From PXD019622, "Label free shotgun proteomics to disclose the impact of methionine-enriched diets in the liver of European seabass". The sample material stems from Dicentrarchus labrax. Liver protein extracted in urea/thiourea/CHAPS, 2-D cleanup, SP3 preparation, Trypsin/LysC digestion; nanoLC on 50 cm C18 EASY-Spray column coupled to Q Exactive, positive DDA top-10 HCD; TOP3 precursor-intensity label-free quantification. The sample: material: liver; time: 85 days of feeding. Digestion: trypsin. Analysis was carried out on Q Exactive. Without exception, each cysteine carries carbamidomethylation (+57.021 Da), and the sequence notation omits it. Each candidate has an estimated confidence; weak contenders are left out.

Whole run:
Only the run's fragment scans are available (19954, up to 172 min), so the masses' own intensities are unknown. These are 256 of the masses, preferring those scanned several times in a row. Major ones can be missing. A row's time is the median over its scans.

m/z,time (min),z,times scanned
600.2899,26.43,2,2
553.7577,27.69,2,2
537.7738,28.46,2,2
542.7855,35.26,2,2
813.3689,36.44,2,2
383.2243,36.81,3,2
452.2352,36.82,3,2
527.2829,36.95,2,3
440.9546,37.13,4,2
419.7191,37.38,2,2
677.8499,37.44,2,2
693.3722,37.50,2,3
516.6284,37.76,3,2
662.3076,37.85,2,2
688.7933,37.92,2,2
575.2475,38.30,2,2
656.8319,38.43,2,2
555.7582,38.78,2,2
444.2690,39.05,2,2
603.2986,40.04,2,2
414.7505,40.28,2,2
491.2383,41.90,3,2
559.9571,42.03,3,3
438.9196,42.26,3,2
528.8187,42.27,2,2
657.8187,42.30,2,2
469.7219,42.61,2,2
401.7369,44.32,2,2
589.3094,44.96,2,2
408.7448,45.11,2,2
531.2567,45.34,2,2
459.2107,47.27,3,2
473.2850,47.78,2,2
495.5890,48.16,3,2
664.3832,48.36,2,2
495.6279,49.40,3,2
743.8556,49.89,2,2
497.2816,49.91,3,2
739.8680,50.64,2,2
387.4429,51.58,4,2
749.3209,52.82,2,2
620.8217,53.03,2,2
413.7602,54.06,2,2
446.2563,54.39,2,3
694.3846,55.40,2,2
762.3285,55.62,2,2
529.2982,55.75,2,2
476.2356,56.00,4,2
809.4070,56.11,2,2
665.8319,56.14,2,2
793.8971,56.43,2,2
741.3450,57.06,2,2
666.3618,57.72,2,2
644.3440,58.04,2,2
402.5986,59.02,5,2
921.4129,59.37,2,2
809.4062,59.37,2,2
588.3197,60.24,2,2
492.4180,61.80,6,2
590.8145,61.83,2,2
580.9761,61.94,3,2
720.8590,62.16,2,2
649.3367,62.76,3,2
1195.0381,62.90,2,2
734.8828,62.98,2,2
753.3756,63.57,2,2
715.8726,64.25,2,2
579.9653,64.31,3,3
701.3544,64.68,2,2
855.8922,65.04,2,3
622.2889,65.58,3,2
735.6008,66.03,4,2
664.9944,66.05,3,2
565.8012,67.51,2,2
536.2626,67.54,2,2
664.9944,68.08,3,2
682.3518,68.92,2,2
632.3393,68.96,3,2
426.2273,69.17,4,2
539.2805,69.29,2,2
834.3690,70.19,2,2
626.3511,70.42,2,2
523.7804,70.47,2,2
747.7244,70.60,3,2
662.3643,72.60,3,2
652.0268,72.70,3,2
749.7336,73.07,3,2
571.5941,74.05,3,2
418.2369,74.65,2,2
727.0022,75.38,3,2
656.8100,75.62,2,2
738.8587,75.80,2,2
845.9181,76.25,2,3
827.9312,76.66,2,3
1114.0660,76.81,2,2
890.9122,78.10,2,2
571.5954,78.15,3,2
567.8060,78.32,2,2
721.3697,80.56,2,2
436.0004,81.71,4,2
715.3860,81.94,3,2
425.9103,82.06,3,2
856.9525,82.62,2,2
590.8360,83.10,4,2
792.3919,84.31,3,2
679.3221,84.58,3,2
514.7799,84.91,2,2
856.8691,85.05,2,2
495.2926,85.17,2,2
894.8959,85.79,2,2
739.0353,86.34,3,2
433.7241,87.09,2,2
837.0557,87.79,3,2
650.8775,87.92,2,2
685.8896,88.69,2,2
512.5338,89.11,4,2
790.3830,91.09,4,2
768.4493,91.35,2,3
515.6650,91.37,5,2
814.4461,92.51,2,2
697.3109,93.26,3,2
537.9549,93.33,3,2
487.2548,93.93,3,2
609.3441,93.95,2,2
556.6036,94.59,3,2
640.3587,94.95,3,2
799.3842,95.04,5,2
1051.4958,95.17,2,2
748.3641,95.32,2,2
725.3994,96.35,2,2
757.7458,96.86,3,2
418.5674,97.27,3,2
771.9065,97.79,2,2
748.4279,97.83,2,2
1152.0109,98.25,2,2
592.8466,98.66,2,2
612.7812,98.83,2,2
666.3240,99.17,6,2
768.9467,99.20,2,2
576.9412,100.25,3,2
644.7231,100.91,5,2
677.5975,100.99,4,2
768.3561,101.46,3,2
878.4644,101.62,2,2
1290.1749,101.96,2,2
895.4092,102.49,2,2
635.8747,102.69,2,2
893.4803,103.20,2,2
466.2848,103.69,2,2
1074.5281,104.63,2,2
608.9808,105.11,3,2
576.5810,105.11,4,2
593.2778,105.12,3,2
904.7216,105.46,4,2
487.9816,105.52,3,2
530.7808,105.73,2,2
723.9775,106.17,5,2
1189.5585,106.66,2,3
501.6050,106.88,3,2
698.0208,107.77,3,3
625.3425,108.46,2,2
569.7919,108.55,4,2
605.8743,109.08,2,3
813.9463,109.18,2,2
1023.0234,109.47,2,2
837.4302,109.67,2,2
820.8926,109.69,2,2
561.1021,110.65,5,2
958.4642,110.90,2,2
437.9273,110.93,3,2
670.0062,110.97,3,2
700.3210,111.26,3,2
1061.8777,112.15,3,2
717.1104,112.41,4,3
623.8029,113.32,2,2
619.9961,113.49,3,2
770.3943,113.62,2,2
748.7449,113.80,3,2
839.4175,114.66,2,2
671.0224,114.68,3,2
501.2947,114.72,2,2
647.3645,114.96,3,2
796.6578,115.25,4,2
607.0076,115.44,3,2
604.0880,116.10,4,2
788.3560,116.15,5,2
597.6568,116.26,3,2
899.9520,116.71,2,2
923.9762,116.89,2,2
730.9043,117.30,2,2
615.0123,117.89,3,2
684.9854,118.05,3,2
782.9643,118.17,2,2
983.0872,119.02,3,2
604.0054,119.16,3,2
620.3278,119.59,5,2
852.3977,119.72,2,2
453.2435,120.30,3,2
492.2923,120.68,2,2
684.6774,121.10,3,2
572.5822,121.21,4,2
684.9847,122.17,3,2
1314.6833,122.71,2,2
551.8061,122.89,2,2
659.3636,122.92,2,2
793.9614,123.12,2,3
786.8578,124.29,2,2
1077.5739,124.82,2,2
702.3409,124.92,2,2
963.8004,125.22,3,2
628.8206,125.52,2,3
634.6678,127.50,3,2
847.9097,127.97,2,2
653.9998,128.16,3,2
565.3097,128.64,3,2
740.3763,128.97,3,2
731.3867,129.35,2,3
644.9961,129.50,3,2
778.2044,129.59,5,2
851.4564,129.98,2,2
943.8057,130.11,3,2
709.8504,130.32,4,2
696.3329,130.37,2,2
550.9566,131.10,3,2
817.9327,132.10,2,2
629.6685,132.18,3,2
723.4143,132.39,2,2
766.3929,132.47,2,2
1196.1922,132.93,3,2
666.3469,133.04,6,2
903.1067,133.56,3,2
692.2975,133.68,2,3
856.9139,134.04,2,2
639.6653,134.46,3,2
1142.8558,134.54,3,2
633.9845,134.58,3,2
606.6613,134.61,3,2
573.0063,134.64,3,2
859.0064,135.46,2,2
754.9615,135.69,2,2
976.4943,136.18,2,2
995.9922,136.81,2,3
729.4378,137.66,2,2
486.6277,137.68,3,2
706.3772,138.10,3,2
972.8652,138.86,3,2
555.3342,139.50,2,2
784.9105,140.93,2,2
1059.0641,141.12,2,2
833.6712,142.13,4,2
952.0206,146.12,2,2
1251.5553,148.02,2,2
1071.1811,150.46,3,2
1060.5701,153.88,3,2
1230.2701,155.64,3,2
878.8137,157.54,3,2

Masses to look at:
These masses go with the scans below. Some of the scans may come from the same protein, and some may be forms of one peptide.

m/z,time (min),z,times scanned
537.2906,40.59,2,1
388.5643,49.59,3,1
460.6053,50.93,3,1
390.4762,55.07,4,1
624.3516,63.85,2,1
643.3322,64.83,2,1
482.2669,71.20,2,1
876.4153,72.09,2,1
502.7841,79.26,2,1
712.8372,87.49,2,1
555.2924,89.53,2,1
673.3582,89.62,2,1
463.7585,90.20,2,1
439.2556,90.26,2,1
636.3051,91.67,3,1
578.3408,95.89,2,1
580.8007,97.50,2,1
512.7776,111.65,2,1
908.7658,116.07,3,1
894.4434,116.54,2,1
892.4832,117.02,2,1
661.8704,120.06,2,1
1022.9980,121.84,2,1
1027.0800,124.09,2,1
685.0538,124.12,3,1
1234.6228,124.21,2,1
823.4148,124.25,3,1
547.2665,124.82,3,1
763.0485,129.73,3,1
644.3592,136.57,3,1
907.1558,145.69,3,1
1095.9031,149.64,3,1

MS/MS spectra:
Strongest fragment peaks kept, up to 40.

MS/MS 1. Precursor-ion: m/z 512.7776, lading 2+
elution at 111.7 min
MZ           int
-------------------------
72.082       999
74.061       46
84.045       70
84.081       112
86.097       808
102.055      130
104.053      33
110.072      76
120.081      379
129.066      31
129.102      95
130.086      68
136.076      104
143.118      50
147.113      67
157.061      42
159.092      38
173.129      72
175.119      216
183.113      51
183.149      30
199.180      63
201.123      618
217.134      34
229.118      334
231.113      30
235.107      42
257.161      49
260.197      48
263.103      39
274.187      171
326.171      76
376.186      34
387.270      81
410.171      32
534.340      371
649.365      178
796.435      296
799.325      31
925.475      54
Rank 1: VEFDFLVR
How sure: confident
Source protein: Ribosome biogenesis protein WDR12 (WDR12, A0A8C4H765)
Explained peaks: {"immonium V": 72.082, "immonium E-H2O": 84.045, "immonium L/I": 86.097, "immonium E": 102.055, "immonium F": 120.081, "y(1)": 175.119, "a(2)": 201.123, "b(2)": 229.118, "internal FD-CO": 235.107, "y(2)-NH3": 257.161, "internal FD": 263.103, "y(2)": 274.187, "b(3)": 376.186, "y(3)": 387.270, "internal FDF": 410.171, "y(4)": 534.340, "y(5)": 649.365, "y(6)": 796.435, "y(7)": 925.475}

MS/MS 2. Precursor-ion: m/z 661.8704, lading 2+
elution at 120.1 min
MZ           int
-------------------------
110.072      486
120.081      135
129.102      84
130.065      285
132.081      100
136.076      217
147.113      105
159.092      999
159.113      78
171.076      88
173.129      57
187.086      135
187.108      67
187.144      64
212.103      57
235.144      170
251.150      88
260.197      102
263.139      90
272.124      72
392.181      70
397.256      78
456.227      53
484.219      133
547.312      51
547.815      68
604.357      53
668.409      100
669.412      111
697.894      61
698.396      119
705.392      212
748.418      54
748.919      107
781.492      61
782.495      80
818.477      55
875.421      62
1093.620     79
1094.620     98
Rank 1: VYELLPNISFK
How sure: confident
Source protein: Eukaryotic translation initiation factor 4E family member 3 (EIF4E3, E6ZFM3)
Explained peaks: {"immonium F": 120.081, "y(1)-H2O": 129.102, "immonium Y": 136.076, "y(1)": 147.113, "a(2)": 235.144, "b(2)": 263.139, "b(3)": 392.181, "y(6)": 705.392, "y(7)": 818.477}

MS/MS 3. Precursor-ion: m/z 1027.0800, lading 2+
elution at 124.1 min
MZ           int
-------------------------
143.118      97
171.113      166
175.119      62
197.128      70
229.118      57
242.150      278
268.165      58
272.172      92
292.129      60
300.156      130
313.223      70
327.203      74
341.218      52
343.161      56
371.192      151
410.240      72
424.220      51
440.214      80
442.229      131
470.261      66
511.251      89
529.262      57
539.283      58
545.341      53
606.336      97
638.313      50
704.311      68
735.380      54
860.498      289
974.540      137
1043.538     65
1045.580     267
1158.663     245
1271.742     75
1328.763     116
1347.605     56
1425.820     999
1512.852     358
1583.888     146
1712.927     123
Rank 1: VAAVEASPGIIANPFATGIVR
How sure: confident
Source protein: Protein scribble homolog (A0A8C4F9Y3)
Explained peaks: {"a(2)": 143.118, "b(2)": 171.113, "y(1)": 175.119, "internal VE": 229.118, "b(3)": 242.150, "internal PGI": 268.165, "internal AVE": 300.156, "a(4)": 313.223, "b(4)": 341.218, "internal AAVE": 371.192, "b(5)": 470.261, "y(5)": 545.341, "y(8)": 860.498, "y(9)": 974.540, "y(10)": 1045.580, "y(11)": 1158.663, "y(12)": 1271.742, "y(13)": 1328.763, "y(14)": 1425.820, "y(15)": 1512.852, "y(16)": 1583.888, "y(17)": 1712.927}

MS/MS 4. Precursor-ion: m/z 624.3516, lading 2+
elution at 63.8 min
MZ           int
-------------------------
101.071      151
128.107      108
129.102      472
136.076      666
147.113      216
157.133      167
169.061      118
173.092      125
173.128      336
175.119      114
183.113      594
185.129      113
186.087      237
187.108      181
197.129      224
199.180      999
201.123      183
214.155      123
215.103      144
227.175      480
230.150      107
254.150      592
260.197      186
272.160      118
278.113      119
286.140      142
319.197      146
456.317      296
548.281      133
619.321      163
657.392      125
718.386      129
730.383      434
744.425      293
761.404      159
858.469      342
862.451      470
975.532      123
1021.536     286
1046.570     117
Rank 1: LLYNSSNPVLK
How sure: confident
Source protein: Unconventional myosin-Id (A0A8P4KMM1)
Explained peaks: {"y(1)-H2O": 129.102, "immonium Y": 136.076, "y(1)": 147.113, "a(2)": 199.180, "b(2)": 227.175, "y(2)": 260.197, "y(4)": 456.317, "y(6)": 657.392, "y(7)": 744.425, "y(8)": 858.469, "y(9)": 1021.536}

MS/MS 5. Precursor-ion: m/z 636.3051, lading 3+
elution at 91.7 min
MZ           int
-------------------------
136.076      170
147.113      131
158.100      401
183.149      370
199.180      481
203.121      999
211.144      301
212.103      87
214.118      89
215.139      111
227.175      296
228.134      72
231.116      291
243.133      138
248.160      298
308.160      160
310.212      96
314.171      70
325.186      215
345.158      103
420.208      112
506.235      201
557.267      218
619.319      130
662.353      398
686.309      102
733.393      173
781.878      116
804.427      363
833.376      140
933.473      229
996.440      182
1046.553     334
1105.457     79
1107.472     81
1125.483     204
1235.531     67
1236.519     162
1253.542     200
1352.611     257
Rank 1: MVNPIVQEYFEHGDTK
How sure: confident
Source protein: Programmed cell death protein 4 (pdcd4a, A0A8C4ED26)
Explained peaks: {"immonium Y": 136.076, "y(1)": 147.113, "internal PI-CO": 183.149, "a(2)": 203.121, "internal PI": 211.144, "internal NP": 212.103, "internal VN": 214.118, "internal VQ": 228.134, "b(2)": 231.116, "y(2)": 248.160, "internal PIV": 310.212, "internal NPI": 325.186, "b(3)": 345.158, "y(4)": 420.208, "y(5)": 557.267, "y(6)": 686.309, "y(13)^2": 781.878, "y(7)": 833.376, "y(8)": 996.440, "y(9)-H2O": 1107.472, "y(9)": 1125.483, "y(10)-H2O": 1235.531, "y(10)-NH3": 1236.519, "y(10)": 1253.542, "y(11)": 1352.611}

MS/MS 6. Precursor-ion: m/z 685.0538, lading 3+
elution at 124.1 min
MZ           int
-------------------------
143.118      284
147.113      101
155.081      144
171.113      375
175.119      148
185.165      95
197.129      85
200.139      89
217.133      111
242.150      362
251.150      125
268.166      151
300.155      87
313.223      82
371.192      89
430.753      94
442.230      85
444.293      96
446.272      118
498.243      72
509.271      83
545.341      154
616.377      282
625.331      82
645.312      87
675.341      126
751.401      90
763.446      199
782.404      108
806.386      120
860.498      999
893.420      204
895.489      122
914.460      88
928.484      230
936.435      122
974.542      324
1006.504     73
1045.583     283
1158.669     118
The same neutral mass as scan 3, at another charge and at about the same time. Recurring here: that scan's b(2), b(3), y(1), y(5), y(8), y(9), y(10) and y(11).
Rank 1: VAAVEASPGIIANPFATGIVR
How sure: confident
Source protein: Protein scribble homolog (A0A8C4F9Y3)
Explained peaks: {"a(2)": 143.118, "internal PG": 155.081, "b(2)": 171.113, "y(1)": 175.119, "b(3)": 242.150, "internal PGI": 268.166, "internal AVE": 300.155, "internal AAVE": 371.192, "y(8)^2": 430.753, "y(4)": 444.293, "y(5)": 545.341, "y(6)": 616.377, "y(7)": 763.446, "b(9)": 782.404, "y(8)": 860.498, "b(10)": 895.489, "y(9)": 974.542, "y(10)": 1045.583, "y(11)": 1158.669}

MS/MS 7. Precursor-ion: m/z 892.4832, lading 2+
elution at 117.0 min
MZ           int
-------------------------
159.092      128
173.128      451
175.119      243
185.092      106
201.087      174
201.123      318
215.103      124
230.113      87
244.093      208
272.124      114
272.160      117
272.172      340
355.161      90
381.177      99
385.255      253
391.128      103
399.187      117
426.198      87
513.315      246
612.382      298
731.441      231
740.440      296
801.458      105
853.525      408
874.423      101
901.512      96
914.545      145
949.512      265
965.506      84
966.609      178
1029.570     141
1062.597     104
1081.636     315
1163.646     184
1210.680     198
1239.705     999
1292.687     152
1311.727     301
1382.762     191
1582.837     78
Rank 1: VDTTQPIDLTQLVNAR
How sure: probable
Source protein: Large ribosomal subunit protein uL15m (mrpl15, A0A8C4I1L0)
Explained peaks: {"y(1)": 175.119, "b(2)": 215.103, "b(4)-H2O": 399.187, "y(7)": 801.458, "y(8)": 914.545, "y(9)": 1029.570, "y(11)": 1239.705}
Likely co-fragmented peptide: TVAEATEDILQVQLPR [z=2] - b(2) 201.123, b(3) 272.160, y(2) 272.172, y(3) 385.255, y(4) 513.315, y(5) 612.382, y(6) 740.440, y(7) 853.525, y(8) 966.609, y(9) 1081.636, y(10) 1210.680, y(11) 1311.727, y(12) 1382.762, y(14) 1582.837

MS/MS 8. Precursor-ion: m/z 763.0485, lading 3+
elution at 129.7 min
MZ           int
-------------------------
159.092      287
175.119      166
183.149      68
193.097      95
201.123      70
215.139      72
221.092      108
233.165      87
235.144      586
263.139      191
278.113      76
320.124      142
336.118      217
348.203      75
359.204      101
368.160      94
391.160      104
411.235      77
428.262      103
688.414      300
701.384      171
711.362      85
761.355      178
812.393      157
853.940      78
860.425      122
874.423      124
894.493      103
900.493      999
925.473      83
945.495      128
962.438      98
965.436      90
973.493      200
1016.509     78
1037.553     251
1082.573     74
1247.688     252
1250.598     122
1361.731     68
Rank 1: VYGDFAWSNPLHPDIFPGVR
How sure: probable
Source protein: sphinganine-1-phosphate aldolase (sgpl1, A0A8C4EHV6)
Explained peaks: {"immonium W": 159.092, "y(1)": 175.119, "internal YG-CO": 193.097, "internal YG": 221.092, "a(2)": 235.144, "b(2)": 263.139, "internal GDF": 320.124, "internal YGD": 336.118, "internal PLH": 348.203, "internal GDFA": 391.160, "y(4)-NH3": 411.235, "y(4)": 428.262, "y(6)": 688.414, "y(8)": 900.493, "y(9)": 1037.553, "y(11)": 1247.688, "y(12)": 1361.731}

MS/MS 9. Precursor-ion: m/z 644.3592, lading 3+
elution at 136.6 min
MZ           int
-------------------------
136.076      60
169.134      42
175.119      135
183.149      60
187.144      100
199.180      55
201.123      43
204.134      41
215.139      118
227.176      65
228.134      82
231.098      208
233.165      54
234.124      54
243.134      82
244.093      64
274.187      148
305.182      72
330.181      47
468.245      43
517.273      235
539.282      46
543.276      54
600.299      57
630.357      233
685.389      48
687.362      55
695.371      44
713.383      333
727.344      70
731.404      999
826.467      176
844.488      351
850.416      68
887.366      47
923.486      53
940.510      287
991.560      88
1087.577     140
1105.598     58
Rank 1: KLDADGLLNFITINEVR
How sure: confident
Source protein: Endoplasmic reticulum resident protein 27 (LOC127354596, A0A8C4F509)
Explained peaks: {"y(1)": 175.119, "internal IT-CO": 187.144, "internal LL-CO": 199.180, "internal IT": 215.139, "internal LL": 227.176, "internal LN": 228.134, "internal NE": 244.093, "y(2)": 274.187, "y(4)": 517.273, "b(5)": 543.276, "b(6)": 600.299, "y(5)": 630.357, "a(7)": 685.389, "b(7)-H2O": 695.371, "b(7)": 713.383, "y(6)": 731.404, "b(8)": 826.467, "y(7)": 844.488, "b(9)-NH3": 923.486, "b(9)": 940.510, "y(8)": 991.560, "b(10)": 1087.577, "y(9)": 1105.598}
Likely co-fragmented peptide: LEFVDVATGSLGQGLGAACGMAYTGK [z=4] - y(2) 204.134, b(2) 243.134, y(3) 305.182, y(4) 468.245, y(5) 539.282, y(7) 727.344

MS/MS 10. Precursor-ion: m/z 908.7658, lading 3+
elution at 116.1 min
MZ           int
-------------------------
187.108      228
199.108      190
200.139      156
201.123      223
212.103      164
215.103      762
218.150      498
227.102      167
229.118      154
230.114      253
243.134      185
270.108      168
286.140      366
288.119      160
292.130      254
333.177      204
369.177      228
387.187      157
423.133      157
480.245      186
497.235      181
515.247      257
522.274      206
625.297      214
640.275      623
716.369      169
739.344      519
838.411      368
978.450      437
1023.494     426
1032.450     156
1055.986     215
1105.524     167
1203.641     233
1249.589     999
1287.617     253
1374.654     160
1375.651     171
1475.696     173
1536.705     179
Rank 1: no peptide assigned

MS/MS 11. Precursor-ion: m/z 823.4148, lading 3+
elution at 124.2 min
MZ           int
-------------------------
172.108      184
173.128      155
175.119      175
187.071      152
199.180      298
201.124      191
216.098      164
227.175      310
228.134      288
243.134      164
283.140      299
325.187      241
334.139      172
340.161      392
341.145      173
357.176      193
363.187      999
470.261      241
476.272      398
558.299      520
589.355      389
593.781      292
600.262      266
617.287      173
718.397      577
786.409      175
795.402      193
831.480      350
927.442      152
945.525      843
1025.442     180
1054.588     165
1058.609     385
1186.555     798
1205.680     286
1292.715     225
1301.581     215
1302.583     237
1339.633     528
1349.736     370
Rank 1: GTTSGNVYGPGQGSFLNIELISEK
How sure: probable
Source protein: Dihydropyrimidine dehydrogenase [NADP(+)] (dpydb, A0A8C4DAH5)
Explained peaks: {"internal IS-CO": 173.128, "internal LI-CO": 199.180, "internal IS": 201.124, "internal LI": 227.175, "internal LN": 228.134, "internal IE": 243.134, "internal PGQ": 283.140, "internal GPGQ": 340.161, "internal NIE": 357.176, "y(3)": 363.187, "internal LNIE": 470.261, "y(4)": 476.272, "y(5)": 589.355, "b(7)-NH3": 600.262, "b(7)": 617.287, "y(6)": 718.397, "y(7)": 831.480, "y(8)": 945.525, "y(9)": 1058.609, "y(10)": 1205.680, "y(11)": 1292.715, "y(12)": 1349.736}

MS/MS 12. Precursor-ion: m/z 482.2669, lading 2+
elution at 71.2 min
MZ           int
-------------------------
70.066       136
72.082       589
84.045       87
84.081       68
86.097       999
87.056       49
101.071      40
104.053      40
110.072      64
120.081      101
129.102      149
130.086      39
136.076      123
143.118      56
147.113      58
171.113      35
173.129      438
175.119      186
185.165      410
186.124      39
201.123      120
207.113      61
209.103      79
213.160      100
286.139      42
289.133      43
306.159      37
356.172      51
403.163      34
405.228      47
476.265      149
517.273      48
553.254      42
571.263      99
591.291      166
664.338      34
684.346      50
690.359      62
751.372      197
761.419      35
Rank 1: LVSFNLDR
How sure: confident
Source protein: Small ribosomal subunit protein bS16m (mrps16, A0A8P4K128)
Explained peaks: {"immonium V": 72.082, "immonium L/I": 86.097, "immonium N": 87.056, "immonium F": 120.081, "y(1)": 175.119, "a(2)": 185.165, "b(2)": 213.160, "y(4)": 517.273, "y(5)": 664.338, "y(6)": 751.372}
Likely co-fragmented peptide: AHFSQLAVDAVMR [z=3] - b(2) 209.103, y(2) 306.159, b(3) 356.172, y(3) 405.228, y(4) 476.265, b(5) 571.263, y(5) 591.291, b(6) 684.346, y(6) 690.359

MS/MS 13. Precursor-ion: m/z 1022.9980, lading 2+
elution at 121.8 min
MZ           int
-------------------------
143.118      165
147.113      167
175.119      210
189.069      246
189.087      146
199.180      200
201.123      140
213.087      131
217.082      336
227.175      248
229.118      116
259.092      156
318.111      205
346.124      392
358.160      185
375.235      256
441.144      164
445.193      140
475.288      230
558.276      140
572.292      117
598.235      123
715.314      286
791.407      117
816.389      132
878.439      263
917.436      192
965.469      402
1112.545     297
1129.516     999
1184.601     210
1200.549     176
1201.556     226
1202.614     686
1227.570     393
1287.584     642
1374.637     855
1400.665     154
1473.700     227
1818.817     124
Rank 1: LLSEEVFDFSSGQMTQVK
How sure: confident
Source protein: Exportin-1 (xpo1a, A0A8C4DWC6)
Explained peaks: {"y(1)": 147.113, "a(2)": 199.180, "b(2)": 227.175, "internal SEE": 346.124, "internal EEV": 358.160, "internal SEEV": 445.193, "y(4)": 475.288, "b(5)": 572.292, "y(7)": 791.407, "y(8)": 878.439, "y(9)": 965.469, "y(10)": 1112.545, "y(11)": 1227.570, "y(12)": 1374.637, "y(13)": 1473.700, "y(16)": 1818.817}

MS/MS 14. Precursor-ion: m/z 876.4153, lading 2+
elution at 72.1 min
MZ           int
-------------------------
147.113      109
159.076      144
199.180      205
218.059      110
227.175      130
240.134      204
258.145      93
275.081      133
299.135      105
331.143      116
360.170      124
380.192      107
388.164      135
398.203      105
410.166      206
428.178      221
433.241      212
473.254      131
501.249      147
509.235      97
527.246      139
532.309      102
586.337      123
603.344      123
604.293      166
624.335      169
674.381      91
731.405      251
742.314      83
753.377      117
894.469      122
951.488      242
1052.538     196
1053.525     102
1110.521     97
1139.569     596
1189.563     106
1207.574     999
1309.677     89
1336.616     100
Rank 1: GTVSAEPGGGWEGTATFK
How sure: confident
Source protein: WW domain binding protein 2 (wbp2, A0A8C4GH18)
Explained peaks: {"y(1)": 147.113, "b(2)": 159.076, "b(3)-H2O": 240.134, "b(3)": 258.145, "b(5)-H2O": 398.203, "y(12)^2": 604.293, "y(6)": 624.335, "y(7)": 753.377, "y(11)": 1110.521, "y(12)-H2O": 1189.563, "y(12)": 1207.574, "y(13)": 1336.616}

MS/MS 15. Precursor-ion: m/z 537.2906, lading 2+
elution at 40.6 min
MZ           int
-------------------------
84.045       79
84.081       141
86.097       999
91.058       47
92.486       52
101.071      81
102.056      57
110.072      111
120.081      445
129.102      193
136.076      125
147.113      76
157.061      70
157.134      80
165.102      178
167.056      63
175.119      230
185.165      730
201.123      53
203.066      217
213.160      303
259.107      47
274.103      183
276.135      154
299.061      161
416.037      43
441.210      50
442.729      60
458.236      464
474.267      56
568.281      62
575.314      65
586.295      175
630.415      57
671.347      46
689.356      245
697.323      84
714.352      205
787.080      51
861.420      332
Rank 1: VIFQQPGER
How sure: confident
Source protein: Unconventional myosin-Id (A0A8P4KMM1)
Explained peaks: {"immonium E-H2O": 84.045, "immonium L/I": 86.097, "immonium Q": 101.071, "immonium E": 102.056, "immonium F": 120.081, "y(1)": 175.119, "a(2)": 185.165, "b(2)": 213.160, "internal FQ": 276.135, "y(4)-NH3": 441.210, "y(4)": 458.236, "y(5)-H2O": 568.281, "y(5)": 586.295, "y(6)-NH3": 697.323, "y(6)": 714.352, "y(7)": 861.420}
Likely co-fragmented peptide: SDALNTAIDR [z=2] - b(2) 203.066, b(3) 274.103, y(4) 474.267, y(5) 575.314, y(6) 689.356

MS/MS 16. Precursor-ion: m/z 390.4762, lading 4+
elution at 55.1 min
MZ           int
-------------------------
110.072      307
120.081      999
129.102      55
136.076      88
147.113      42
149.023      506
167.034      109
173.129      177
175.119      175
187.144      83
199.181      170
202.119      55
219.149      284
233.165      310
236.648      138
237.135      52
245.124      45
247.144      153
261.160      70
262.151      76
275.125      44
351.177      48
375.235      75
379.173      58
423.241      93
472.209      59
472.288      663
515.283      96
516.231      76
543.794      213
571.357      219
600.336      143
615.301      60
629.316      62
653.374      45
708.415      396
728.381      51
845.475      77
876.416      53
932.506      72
Rank 1: VFILGPSHHVPLSR
How sure: confident
Source protein: Protein MEMO1 (A0A8P4KI52)
Explained peaks: {"immonium H": 110.072, "immonium F": 120.081, "y(1)": 175.119, "a(2)": 219.149, "internal FI-CO": 233.165, "y(4)^2": 236.648, "internal HV": 237.135, "y(2)-NH3": 245.124, "b(2)": 247.144, "internal FI": 261.160, "y(2)": 262.151, "internal HH": 275.125, "y(3)": 375.235, "internal GPSH": 379.173, "y(7)^2": 423.241, "y(4)": 472.288, "y(9)^2": 515.283, "y(10)^2": 543.794, "y(5)": 571.357, "y(11)^2": 600.336, "y(6)": 708.415, "y(7)": 845.475, "y(8)": 932.506}

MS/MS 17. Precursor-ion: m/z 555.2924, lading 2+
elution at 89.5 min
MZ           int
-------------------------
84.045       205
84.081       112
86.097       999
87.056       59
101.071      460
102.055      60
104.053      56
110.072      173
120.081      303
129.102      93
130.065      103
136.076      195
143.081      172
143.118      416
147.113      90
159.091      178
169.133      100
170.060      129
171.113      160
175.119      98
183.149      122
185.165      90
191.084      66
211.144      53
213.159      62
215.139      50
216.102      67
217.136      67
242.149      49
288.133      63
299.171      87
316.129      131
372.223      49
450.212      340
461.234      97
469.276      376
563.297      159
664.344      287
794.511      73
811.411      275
Rank 1: GLQFTLGMSR
How sure: confident
Source protein: UDP-glucose ceramide glucosyltransferase-like 1 (uggt2, A0A8C4IHV4)
Explained peaks: {"immonium Q-NH3": 84.045, "immonium L/I": 86.097, "immonium Q": 101.071, "immonium M": 104.053, "immonium F": 120.081, "a(2)": 143.118, "b(2)": 171.113, "y(1)": 175.119, "internal TL": 215.139, "internal LQ": 242.149, "b(3)": 299.171, "y(4)": 450.212, "y(8)-H2O^2": 461.234, "y(5)": 563.297, "y(6)": 664.344, "y(7)": 811.411}

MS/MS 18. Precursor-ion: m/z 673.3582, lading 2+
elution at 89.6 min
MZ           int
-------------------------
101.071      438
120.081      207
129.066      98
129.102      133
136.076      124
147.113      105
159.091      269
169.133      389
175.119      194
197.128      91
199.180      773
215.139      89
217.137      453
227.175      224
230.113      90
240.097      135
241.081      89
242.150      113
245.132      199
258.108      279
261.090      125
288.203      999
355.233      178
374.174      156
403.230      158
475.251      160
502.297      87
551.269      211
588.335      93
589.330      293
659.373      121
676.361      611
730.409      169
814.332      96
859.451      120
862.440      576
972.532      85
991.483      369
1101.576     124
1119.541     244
Rank 1: LIQEWSSVDLR
How sure: confident
Source protein: Bifunctional UDP-N-acetylglucosamine 2-epimerase/N-acetylmannosamine kinase (gne, A0A8C4E0Z5)
Explained peaks: {"immonium Q": 101.071, "immonium W": 159.091, "y(1)": 175.119, "a(2)": 199.180, "b(2)": 227.175, "internal QE-CO": 230.113, "internal QE-H2O": 240.097, "internal IQ": 242.150, "internal QE": 258.108, "y(2)": 288.203, "b(3)": 355.233, "y(3)": 403.230, "y(4)": 502.297, "y(9)-H2O^2": 551.269, "y(5)": 589.330, "y(6)": 676.361, "y(7)": 862.440, "y(8)": 991.483, "y(9)": 1119.541}

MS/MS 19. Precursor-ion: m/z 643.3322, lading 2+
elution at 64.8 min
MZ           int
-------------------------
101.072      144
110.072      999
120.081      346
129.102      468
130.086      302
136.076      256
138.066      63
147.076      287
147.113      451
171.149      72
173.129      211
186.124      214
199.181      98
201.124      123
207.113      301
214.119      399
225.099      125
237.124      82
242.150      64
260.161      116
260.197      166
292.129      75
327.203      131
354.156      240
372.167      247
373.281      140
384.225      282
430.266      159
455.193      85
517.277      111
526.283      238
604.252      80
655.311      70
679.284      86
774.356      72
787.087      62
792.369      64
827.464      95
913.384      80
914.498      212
Rank 1: SFHSYYQLLK
How sure: confident
Source protein: Unconventional myosin-Id (A0A8P4KMM1)
Explained peaks: {"immonium Q": 101.072, "immonium H": 110.072, "immonium F": 120.081, "y(1)-H2O": 129.102, "y(1)-NH3": 130.086, "immonium Y": 136.076, "y(1)": 147.113, "a(2)": 207.113, "internal HS": 225.099, "internal QL": 242.150, "y(2)": 260.197, "internal YQ": 292.129, "b(3)-H2O": 354.156, "b(3)": 372.167, "y(3)": 373.281, "internal YYQ": 455.193, "y(8)-H2O^2": 517.277, "y(8)^2": 526.283, "b(5)-H2O": 604.252, "y(6)": 827.464, "b(7)": 913.384, "y(7)": 914.498}

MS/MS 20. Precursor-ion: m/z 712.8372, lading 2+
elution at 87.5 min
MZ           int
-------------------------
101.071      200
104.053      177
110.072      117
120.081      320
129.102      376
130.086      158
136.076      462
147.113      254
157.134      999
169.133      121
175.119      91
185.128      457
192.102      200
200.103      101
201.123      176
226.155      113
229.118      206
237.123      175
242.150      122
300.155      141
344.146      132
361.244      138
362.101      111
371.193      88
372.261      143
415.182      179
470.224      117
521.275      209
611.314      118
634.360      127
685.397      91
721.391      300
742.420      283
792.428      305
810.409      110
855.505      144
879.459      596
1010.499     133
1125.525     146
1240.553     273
Rank 1: ALDDMSASLCTLK
How sure: probable
Source protein: sphinganine-1-phosphate aldolase (sgpl1, A0A8C4EHV6)
Explained peaks: {"immonium M": 104.053, "y(1)-H2O": 129.102, "y(1)-NH3": 130.086, "y(1)": 147.113, "a(2)": 157.134, "b(2)": 185.128, "internal SL": 201.123, "internal LD": 229.118, "b(3)": 300.155, "internal LDD": 344.146, "y(3)": 361.244, "internal DDM": 362.101, "b(4)": 415.182, "y(4)": 521.275, "y(5)": 634.360, "y(6)": 721.391, "y(7)": 792.428, "y(8)": 879.459, "y(9)": 1010.499, "y(10)": 1125.525, "y(11)": 1240.553}

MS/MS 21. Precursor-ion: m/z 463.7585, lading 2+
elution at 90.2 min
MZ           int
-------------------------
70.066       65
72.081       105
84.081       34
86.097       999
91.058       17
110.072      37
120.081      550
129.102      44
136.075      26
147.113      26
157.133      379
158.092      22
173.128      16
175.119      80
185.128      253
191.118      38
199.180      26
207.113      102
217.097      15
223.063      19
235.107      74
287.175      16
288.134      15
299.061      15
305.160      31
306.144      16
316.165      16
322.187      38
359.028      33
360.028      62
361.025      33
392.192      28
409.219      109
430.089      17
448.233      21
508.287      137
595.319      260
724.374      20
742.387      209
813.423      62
Rank 1: LAFSVSFR
How sure: confident
Source protein: C1q domain-containing protein (LOC127377325, A0A8P4K0B5)
Explained peaks: {"immonium V": 72.081, "immonium L/I": 86.097, "immonium F": 120.081, "a(2)": 157.133, "y(1)-NH3": 158.092, "y(1)": 175.119, "b(2)": 185.128, "internal FS-CO": 207.113, "internal FS-H2O": 217.097, "internal FS": 235.107, "internal AFS-H2O": 288.134, "y(2)-NH3": 305.160, "internal AFS": 306.144, "y(2)": 322.187, "y(3)-NH3": 392.192, "y(3)": 409.219, "y(4)": 508.287, "y(5)": 595.319, "y(6)-H2O": 724.374, "y(6)": 742.387, "y(7)": 813.423}

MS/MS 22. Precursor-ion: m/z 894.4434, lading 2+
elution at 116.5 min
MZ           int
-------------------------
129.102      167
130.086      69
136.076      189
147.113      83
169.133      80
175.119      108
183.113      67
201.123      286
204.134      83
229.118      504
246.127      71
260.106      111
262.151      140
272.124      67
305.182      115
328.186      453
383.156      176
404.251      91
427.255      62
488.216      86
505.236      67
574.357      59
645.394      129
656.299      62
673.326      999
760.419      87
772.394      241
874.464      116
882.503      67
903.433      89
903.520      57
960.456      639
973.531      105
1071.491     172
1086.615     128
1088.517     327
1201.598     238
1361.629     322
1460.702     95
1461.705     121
Rank 1: DLVVCLQGMVPANESR
How sure: confident
Source protein: Unconventional myosin-Id (A0A8P4KMM1)
Explained peaks: {"y(1)": 175.119, "a(2)": 201.123, "b(2)": 229.118, "internal VC": 260.106, "y(2)": 262.151, "b(3)": 328.186, "b(4)": 427.255, "y(4)": 505.236, "y(6)-NH3": 656.299, "y(6)": 673.326, "y(7)": 772.394, "y(8)": 903.433, "y(9)": 960.456, "y(10)-NH3": 1071.491, "y(10)": 1088.517, "y(11)": 1201.598, "y(12)": 1361.629, "y(13)": 1460.702, "y(13) isotope": 1461.705}

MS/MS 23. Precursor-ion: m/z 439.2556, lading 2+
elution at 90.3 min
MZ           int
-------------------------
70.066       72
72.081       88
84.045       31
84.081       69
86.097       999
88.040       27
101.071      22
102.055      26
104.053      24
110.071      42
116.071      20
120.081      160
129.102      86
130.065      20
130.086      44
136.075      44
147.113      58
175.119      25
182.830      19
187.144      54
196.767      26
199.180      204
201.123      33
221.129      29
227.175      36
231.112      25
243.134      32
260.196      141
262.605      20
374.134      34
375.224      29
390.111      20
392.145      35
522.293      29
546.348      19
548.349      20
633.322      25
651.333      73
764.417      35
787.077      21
Rank 1: LLEFDLK
How sure: confident
Source protein: Phenylalanine--tRNA ligase, mitochondrial (fars2, A0A8C4HAG6)
Explained peaks: {"immonium E-H2O": 84.045, "immonium K-NH3": 84.081, "immonium L/I": 86.097, "immonium D": 88.040, "immonium E": 102.055, "immonium F": 120.081, "y(1)-H2O": 129.102, "y(1)-NH3": 130.086, "y(1)": 147.113, "a(2)": 199.180, "b(2)": 227.175, "internal LE": 243.134, "y(2)": 260.196, "internal EFD-H2O": 374.134, "y(3)": 375.224, "internal EFD": 392.145, "y(4)": 522.293, "y(5)-H2O": 633.322, "y(5)": 651.333, "y(6)": 764.417}

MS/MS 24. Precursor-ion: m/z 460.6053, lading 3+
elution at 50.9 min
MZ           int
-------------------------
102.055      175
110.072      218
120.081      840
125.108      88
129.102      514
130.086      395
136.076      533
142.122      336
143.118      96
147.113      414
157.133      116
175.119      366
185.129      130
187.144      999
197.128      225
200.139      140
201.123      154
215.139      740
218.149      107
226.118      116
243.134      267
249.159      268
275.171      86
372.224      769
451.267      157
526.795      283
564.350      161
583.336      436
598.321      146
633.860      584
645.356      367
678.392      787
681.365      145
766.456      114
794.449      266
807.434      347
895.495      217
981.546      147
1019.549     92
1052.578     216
Rank 1: ITLANLRPEPGAK
How sure: confident
Source protein: Large ribosomal subunit protein uL15m (mrpl15, A0A8C4I1L0)
Explained peaks: {"immonium E": 102.055, "y(1)-H2O": 129.102, "y(1)-NH3": 130.086, "y(1)": 147.113, "internal LA-CO": 157.133, "internal LA": 185.129, "a(2)": 187.144, "b(2)-H2O": 197.128, "y(2)-H2O": 200.139, "y(2)-NH3": 201.123, "b(2)": 215.139, "y(2)": 218.149, "internal PGA": 226.118, "y(3)": 275.171, "y(4)": 372.224, "y(10)^2": 526.795, "y(11)^2": 583.336, "y(6)": 598.321, "y(12)^2": 633.860, "y(9)": 981.546, "y(10)": 1052.578}

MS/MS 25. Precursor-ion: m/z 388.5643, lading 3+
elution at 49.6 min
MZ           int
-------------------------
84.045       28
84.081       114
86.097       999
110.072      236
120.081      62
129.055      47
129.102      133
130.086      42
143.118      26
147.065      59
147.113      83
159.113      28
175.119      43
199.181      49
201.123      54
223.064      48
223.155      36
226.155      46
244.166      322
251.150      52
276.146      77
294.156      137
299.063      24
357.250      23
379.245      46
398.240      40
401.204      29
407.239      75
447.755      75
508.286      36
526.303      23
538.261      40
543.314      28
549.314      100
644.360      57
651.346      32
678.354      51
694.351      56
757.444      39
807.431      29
Rank 1: LGVHITGEIPK
How sure: confident
Source protein: Exportin-1 (xpo1a, A0A8C4DWC6)
Explained peaks: {"immonium E-H2O": 84.045, "immonium K-NH3": 84.081, "immonium L/I": 86.097, "immonium H": 110.072, "y(1)-H2O": 129.102, "y(1)-NH3": 130.086, "a(2)": 143.118, "y(1)": 147.113, "internal HI-CO": 223.155, "y(2)-H2O": 226.155, "y(2)": 244.166, "internal HI": 251.150, "internal GVH": 294.156, "y(3)": 357.250, "a(4)": 379.245, "internal ITGE": 401.204, "b(4)": 407.239, "y(8)^2": 447.755, "y(5)": 543.314, "y(6)": 644.360, "y(7)": 757.444, "b(8)": 807.431}

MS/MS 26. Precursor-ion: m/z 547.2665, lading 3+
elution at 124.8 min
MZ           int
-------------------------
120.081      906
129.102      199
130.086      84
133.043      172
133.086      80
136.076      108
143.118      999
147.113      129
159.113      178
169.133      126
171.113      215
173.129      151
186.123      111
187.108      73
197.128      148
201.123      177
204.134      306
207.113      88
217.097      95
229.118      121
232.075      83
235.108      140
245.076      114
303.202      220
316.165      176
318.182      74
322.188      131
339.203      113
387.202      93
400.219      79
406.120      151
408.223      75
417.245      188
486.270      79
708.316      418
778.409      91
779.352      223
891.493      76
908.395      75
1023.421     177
Rank 1: GIFSVLDEACMNVGK
How sure: confident
Source protein: Unconventional myosin-Id (A0A8P4KMM1)
Explained peaks: {"immonium F": 120.081, "y(1)-H2O": 129.102, "y(1)-NH3": 130.086, "immonium C(cam)": 133.043, "a(2)": 143.118, "y(1)": 147.113, "b(2)": 171.113, "y(2)-H2O": 186.123, "y(2)-NH3": 187.108, "internal LD-CO": 201.123, "y(2)": 204.134, "internal FS-CO": 207.113, "internal FS-H2O": 217.097, "internal LD": 229.118, "internal AC": 232.075, "internal FS": 235.108, "internal DE": 245.076, "y(3)": 303.202, "b(3)": 318.182, "b(4)-H2O": 387.202, "y(4)-NH3": 400.219, "internal CMN": 406.120, "y(4)": 417.245, "b(5)-H2O": 486.270, "y(6)": 708.316, "y(7)": 779.352, "y(8)": 908.395, "y(9)": 1023.421}

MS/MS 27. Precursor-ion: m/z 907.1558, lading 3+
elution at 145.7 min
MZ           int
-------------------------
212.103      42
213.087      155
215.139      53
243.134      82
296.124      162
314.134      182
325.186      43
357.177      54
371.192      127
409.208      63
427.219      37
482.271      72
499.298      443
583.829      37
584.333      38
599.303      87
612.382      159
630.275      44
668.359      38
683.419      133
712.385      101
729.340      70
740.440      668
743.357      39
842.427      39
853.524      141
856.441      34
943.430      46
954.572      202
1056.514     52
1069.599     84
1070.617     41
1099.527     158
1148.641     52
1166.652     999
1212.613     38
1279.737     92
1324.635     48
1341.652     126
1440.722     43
Rank 1: LEQLDLGSNELEVLPDTLGALPNLR
How sure: confident
Source protein: Protein scribble homolog (A0A8C4F9Y3)
Explained peaks: {"internal PN": 212.103, "internal PD": 213.087, "a(2)": 215.139, "b(2)": 243.134, "internal PDT-H2O": 296.124, "internal PDT": 314.134, "internal LPN": 325.186, "internal QLD": 357.177, "b(3)": 371.192, "internal LPDT": 427.219, "y(4)-NH3": 482.271, "y(4)": 499.298, "y(11)^2": 583.829, "y(11)^2 isotope": 584.333, "b(5)": 599.303, "y(5)": 612.382, "y(6)": 683.419, "b(6)": 712.385, "y(7)": 740.440, "y(8)": 853.524, "b(8)": 856.441, "y(9)": 954.572, "y(10)": 1069.599, "b(10)": 1099.527, "y(11)-H2O": 1148.641, "y(11)": 1166.652, "b(11)": 1212.613, "y(12)": 1279.737, "b(12)-NH3": 1324.635, "b(12)": 1341.652, "b(13)": 1440.722}

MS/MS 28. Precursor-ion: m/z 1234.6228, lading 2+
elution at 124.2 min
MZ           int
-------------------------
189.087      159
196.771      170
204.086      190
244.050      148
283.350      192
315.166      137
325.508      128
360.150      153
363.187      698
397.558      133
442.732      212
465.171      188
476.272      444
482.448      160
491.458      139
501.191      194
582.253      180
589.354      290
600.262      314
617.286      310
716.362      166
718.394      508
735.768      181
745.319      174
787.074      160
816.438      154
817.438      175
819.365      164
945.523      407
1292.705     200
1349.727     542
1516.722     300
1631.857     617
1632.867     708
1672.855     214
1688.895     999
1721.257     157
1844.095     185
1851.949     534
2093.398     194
Same neutral mass as scan 11, in a different charge state and at about the same time. Recurring here: that scan's b(7), y(3), y(4), y(5), y(6), y(8), y(11) and y(12).
Rank 1: GTTSGNVYGPGQGSFLNIELISEK
How sure: probable
Source protein: Dihydropyrimidine dehydrogenase [NADP(+)] (dpydb, A0A8C4DAH5)
Explained peaks: {"internal TS": 189.087, "internal TSGN": 360.150, "y(3)": 363.187, "y(4)": 476.272, "b(6)-NH3": 501.191, "y(5)": 589.354, "b(7)-NH3": 600.262, "b(7)": 617.286, "y(6)": 718.394, "y(15)^2": 816.438, "b(9)-H2O": 819.365, "y(8)": 945.523, "y(11)": 1292.705, "y(12)": 1349.727, "y(15)": 1631.857, "y(15) isotope": 1632.867, "y(16)": 1688.895, "y(17)": 1851.949}

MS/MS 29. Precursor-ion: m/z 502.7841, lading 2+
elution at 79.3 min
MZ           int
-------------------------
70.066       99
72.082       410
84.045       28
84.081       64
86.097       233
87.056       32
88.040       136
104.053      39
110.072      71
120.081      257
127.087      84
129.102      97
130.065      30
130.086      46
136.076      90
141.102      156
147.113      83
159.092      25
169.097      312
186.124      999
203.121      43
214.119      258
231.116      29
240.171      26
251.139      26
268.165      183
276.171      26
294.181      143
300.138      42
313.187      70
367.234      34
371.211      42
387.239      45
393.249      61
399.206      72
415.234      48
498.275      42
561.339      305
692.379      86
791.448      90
Rank 1: NVVMPAVFK
How sure: confident
Source protein: Ribosomal protein L4 (rpl4, A0A8C4DWV1)
Explained peaks: {"immonium P": 70.066, "immonium V": 72.082, "immonium K-NH3": 84.081, "a(1)": 87.056, "immonium M": 104.053, "immonium F": 120.081, "y(1)-H2O": 129.102, "y(1)-NH3": 130.086, "internal PA-CO": 141.102, "y(1)": 147.113, "internal PA": 169.097, "a(2)": 186.124, "internal VM-CO": 203.121, "b(2)": 214.119, "internal VM": 231.116, "internal PAV": 268.165, "y(2)-H2O": 276.171, "y(2)": 294.181, "internal MPA": 300.138, "b(3)": 313.187, "y(3)": 393.249, "internal VMPA": 399.206, "internal PAVF": 415.234, "y(5)": 561.339, "y(6)": 692.379, "y(7)": 791.448}

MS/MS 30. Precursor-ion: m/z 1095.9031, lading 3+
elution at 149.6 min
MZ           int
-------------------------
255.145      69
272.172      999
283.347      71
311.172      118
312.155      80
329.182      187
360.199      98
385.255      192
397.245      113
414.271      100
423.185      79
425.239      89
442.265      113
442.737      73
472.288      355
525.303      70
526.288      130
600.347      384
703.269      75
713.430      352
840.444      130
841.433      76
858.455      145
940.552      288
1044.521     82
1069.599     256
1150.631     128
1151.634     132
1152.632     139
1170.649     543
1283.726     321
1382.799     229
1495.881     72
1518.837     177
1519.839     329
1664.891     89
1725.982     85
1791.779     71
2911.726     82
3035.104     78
Rank 1: LTNLTDSIGECENLTELVLTENLLQSLPR
How sure: confident
Source protein: Protein scribble homolog (A0A8C4F9Y3)
Explained peaks: {"y(2)-NH3": 255.145, "y(2)": 272.172, "b(3)-H2O": 311.172, "b(3)-NH3": 312.155, "b(3)": 329.182, "y(3)": 385.255, "a(4)": 414.271, "b(4)-NH3": 425.239, "b(4)": 442.265, "y(4)": 472.288, "b(5)-H2O": 525.303, "b(5)-NH3": 526.288, "y(5)": 600.347, "y(6)": 713.430, "b(8)-H2O": 840.444, "b(8)-NH3": 841.433, "b(8)": 858.455, "y(8)": 940.552, "b(10)": 1044.521, "y(9)": 1069.599, "y(10)-H2O": 1152.632, "y(10)": 1170.649, "y(11)": 1283.726, "y(12)": 1382.799, "y(13)": 1495.881, "y(15)": 1725.982}

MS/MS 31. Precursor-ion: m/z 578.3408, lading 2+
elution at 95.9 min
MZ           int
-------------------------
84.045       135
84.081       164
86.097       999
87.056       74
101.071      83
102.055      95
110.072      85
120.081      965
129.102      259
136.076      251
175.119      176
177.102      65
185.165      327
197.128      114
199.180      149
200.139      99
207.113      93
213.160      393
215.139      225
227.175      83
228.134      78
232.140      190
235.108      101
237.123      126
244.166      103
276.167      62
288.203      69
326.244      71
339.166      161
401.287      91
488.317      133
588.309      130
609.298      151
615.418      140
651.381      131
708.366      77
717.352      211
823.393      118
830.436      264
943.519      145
Rank 1: VLILEQLDGR
How sure: confident
Source protein: Endonuclease (endog, A0A8P4KCW4)
Explained peaks: {"immonium E-H2O": 84.045, "immonium L/I": 86.097, "immonium Q": 101.071, "immonium E": 102.055, "y(1)": 175.119, "a(2)": 185.165, "b(2)": 213.160, "y(2)": 232.140, "b(3)": 326.244, "y(5)": 588.309, "y(6)": 717.352, "y(7)": 830.436, "y(8)": 943.519}

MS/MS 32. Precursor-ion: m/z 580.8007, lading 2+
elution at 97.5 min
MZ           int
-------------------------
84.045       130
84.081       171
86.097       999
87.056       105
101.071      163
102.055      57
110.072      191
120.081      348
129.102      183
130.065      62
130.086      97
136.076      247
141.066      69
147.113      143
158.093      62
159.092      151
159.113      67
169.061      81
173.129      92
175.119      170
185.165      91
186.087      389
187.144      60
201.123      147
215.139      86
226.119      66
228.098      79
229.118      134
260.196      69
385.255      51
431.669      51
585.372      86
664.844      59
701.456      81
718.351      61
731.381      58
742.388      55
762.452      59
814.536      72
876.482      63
Rank 1: LDTLEEWVR
How sure: possible
Source protein: Nardilysin a (N-arginine dibasic convertase) (LOC127359811, A0A8C4F7Q8), if the peptide is right
Explained peaks: {"immonium E-H2O": 84.045, "immonium L/I": 86.097, "immonium E": 102.055, "y(1)-NH3": 158.093, "immonium W": 159.092, "y(1)": 175.119, "a(2)": 201.123, "b(2)": 229.118, "y(5)": 718.351}

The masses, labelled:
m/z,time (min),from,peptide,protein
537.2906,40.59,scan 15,VIFQQPGER,Unconventional myosin-Id (A0A8P4KMM1)
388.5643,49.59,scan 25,LGVHITGEIPK,xpo1a
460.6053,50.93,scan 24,ITLANLRPEPGAK,mrpl15
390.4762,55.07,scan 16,VFILGPSHHVPLSR,Protein MEMO1 (A0A8P4KI52)
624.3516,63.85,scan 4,LLYNSSNPVLK,Unconventional myosin-Id (A0A8P4KMM1)
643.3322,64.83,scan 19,SFHSYYQLLK,Unconventional myosin-Id (A0A8P4KMM1)
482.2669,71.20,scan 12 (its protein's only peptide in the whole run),LVSFNLDR,mrps16 (rests on one peptide)
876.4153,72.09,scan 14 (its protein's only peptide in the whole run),GTVSAEPGGGWEGTATFK,wbp2 (rests on one peptide)
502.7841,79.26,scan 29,NVVMPAVFK,rpl4
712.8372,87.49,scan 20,ALDDMSASLCTLK,sgpl1
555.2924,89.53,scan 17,GLQFTLGMSR,uggt2
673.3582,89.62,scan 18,LIQEWSSVDLR,gne
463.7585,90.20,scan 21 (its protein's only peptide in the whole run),LAFSVSFR,C1q domain-containing protein (A0A8P4K0B5) (rests on one peptide)
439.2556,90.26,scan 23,LLEFDLK,fars2
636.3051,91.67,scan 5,MVNPIVQEYFEHGDTK,pdcd4a
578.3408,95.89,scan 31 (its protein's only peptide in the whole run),VLILEQLDGR,endog (rests on one peptide)
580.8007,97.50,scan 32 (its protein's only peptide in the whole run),LDTLEEWVR (uncertain),"Nardilysin a (N-arginine dibasic convertase) (A0A8C4F7Q8), if the peptide is right (rests on one peptide)"
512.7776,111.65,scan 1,VEFDFLVR,WDR12
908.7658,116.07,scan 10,unknown,-
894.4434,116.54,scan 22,DLVVCLQGMVPANESR,Unconventional myosin-Id (A0A8P4KMM1)
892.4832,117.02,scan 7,VDTTQPIDLTQLVNAR,mrpl15
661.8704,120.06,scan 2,VYELLPNISFK,EIF4E3
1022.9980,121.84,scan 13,LLSEEVFDFSSGQMTQVK,xpo1a
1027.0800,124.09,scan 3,VAAVEASPGIIANPFATGIVR,Protein scribble homolog (A0A8C4F9Y3)
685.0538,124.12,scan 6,VAAVEASPGIIANPFATGIVR,Protein scribble homolog (A0A8C4F9Y3)
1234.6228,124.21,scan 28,GTTSGNVYGPGQGSFLNIELISEK,dpydb
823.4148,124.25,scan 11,GTTSGNVYGPGQGSFLNIELISEK,dpydb
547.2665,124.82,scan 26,GIFSVLDEACMNVGK,Unconventional myosin-Id (A0A8P4KMM1)
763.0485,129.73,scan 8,VYGDFAWSNPLHPDIFPGVR,sgpl1
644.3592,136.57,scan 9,KLDADGLLNFITINEVR,Endoplasmic reticulum resident protein 27 (A0A8C4F509)
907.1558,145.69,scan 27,LEQLDLGSNELEVLPDTLGALPNLR,Protein scribble homolog (A0A8C4F9Y3)
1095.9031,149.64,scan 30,LTNLTDSIGECENLTELVLTENLLQSLPR,Protein scribble homolog (A0A8C4F9Y3)

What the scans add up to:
- Scans 3, 6, 27 and 30: 3 peptides of Protein scribble homolog (A0A8C4F9Y3). These scans cover residues 176-200, 278-306 and 1181-1201 of its 1765 residues.
- Scans 4, 15, 19, 22 and 26: 5 peptides of Unconventional myosin-Id (A0A8P4KMM1). These scans cover residues 179-197, 439-453, 522-532 and 912-927 of its 992 residues.
- Scans 7 and 24: 2 peptides of Large ribosomal subunit protein uL15m (mrpl15, A0A8C4I1L0). These scans cover residues 21-33 and 110-125 of its 300 residues.
- Scans 8 and 20: 2 peptides of sphinganine-1-phosphate aldolase (sgpl1, A0A8C4EHV6). These scans cover residues 97-109 and 166-185 of its 573 residues.
- Scans 13 and 25: 2 peptides of Exportin-1 (xpo1a, A0A8C4DWC6). These scans cover residues 185-202 and 818-828 of its 1078 residues.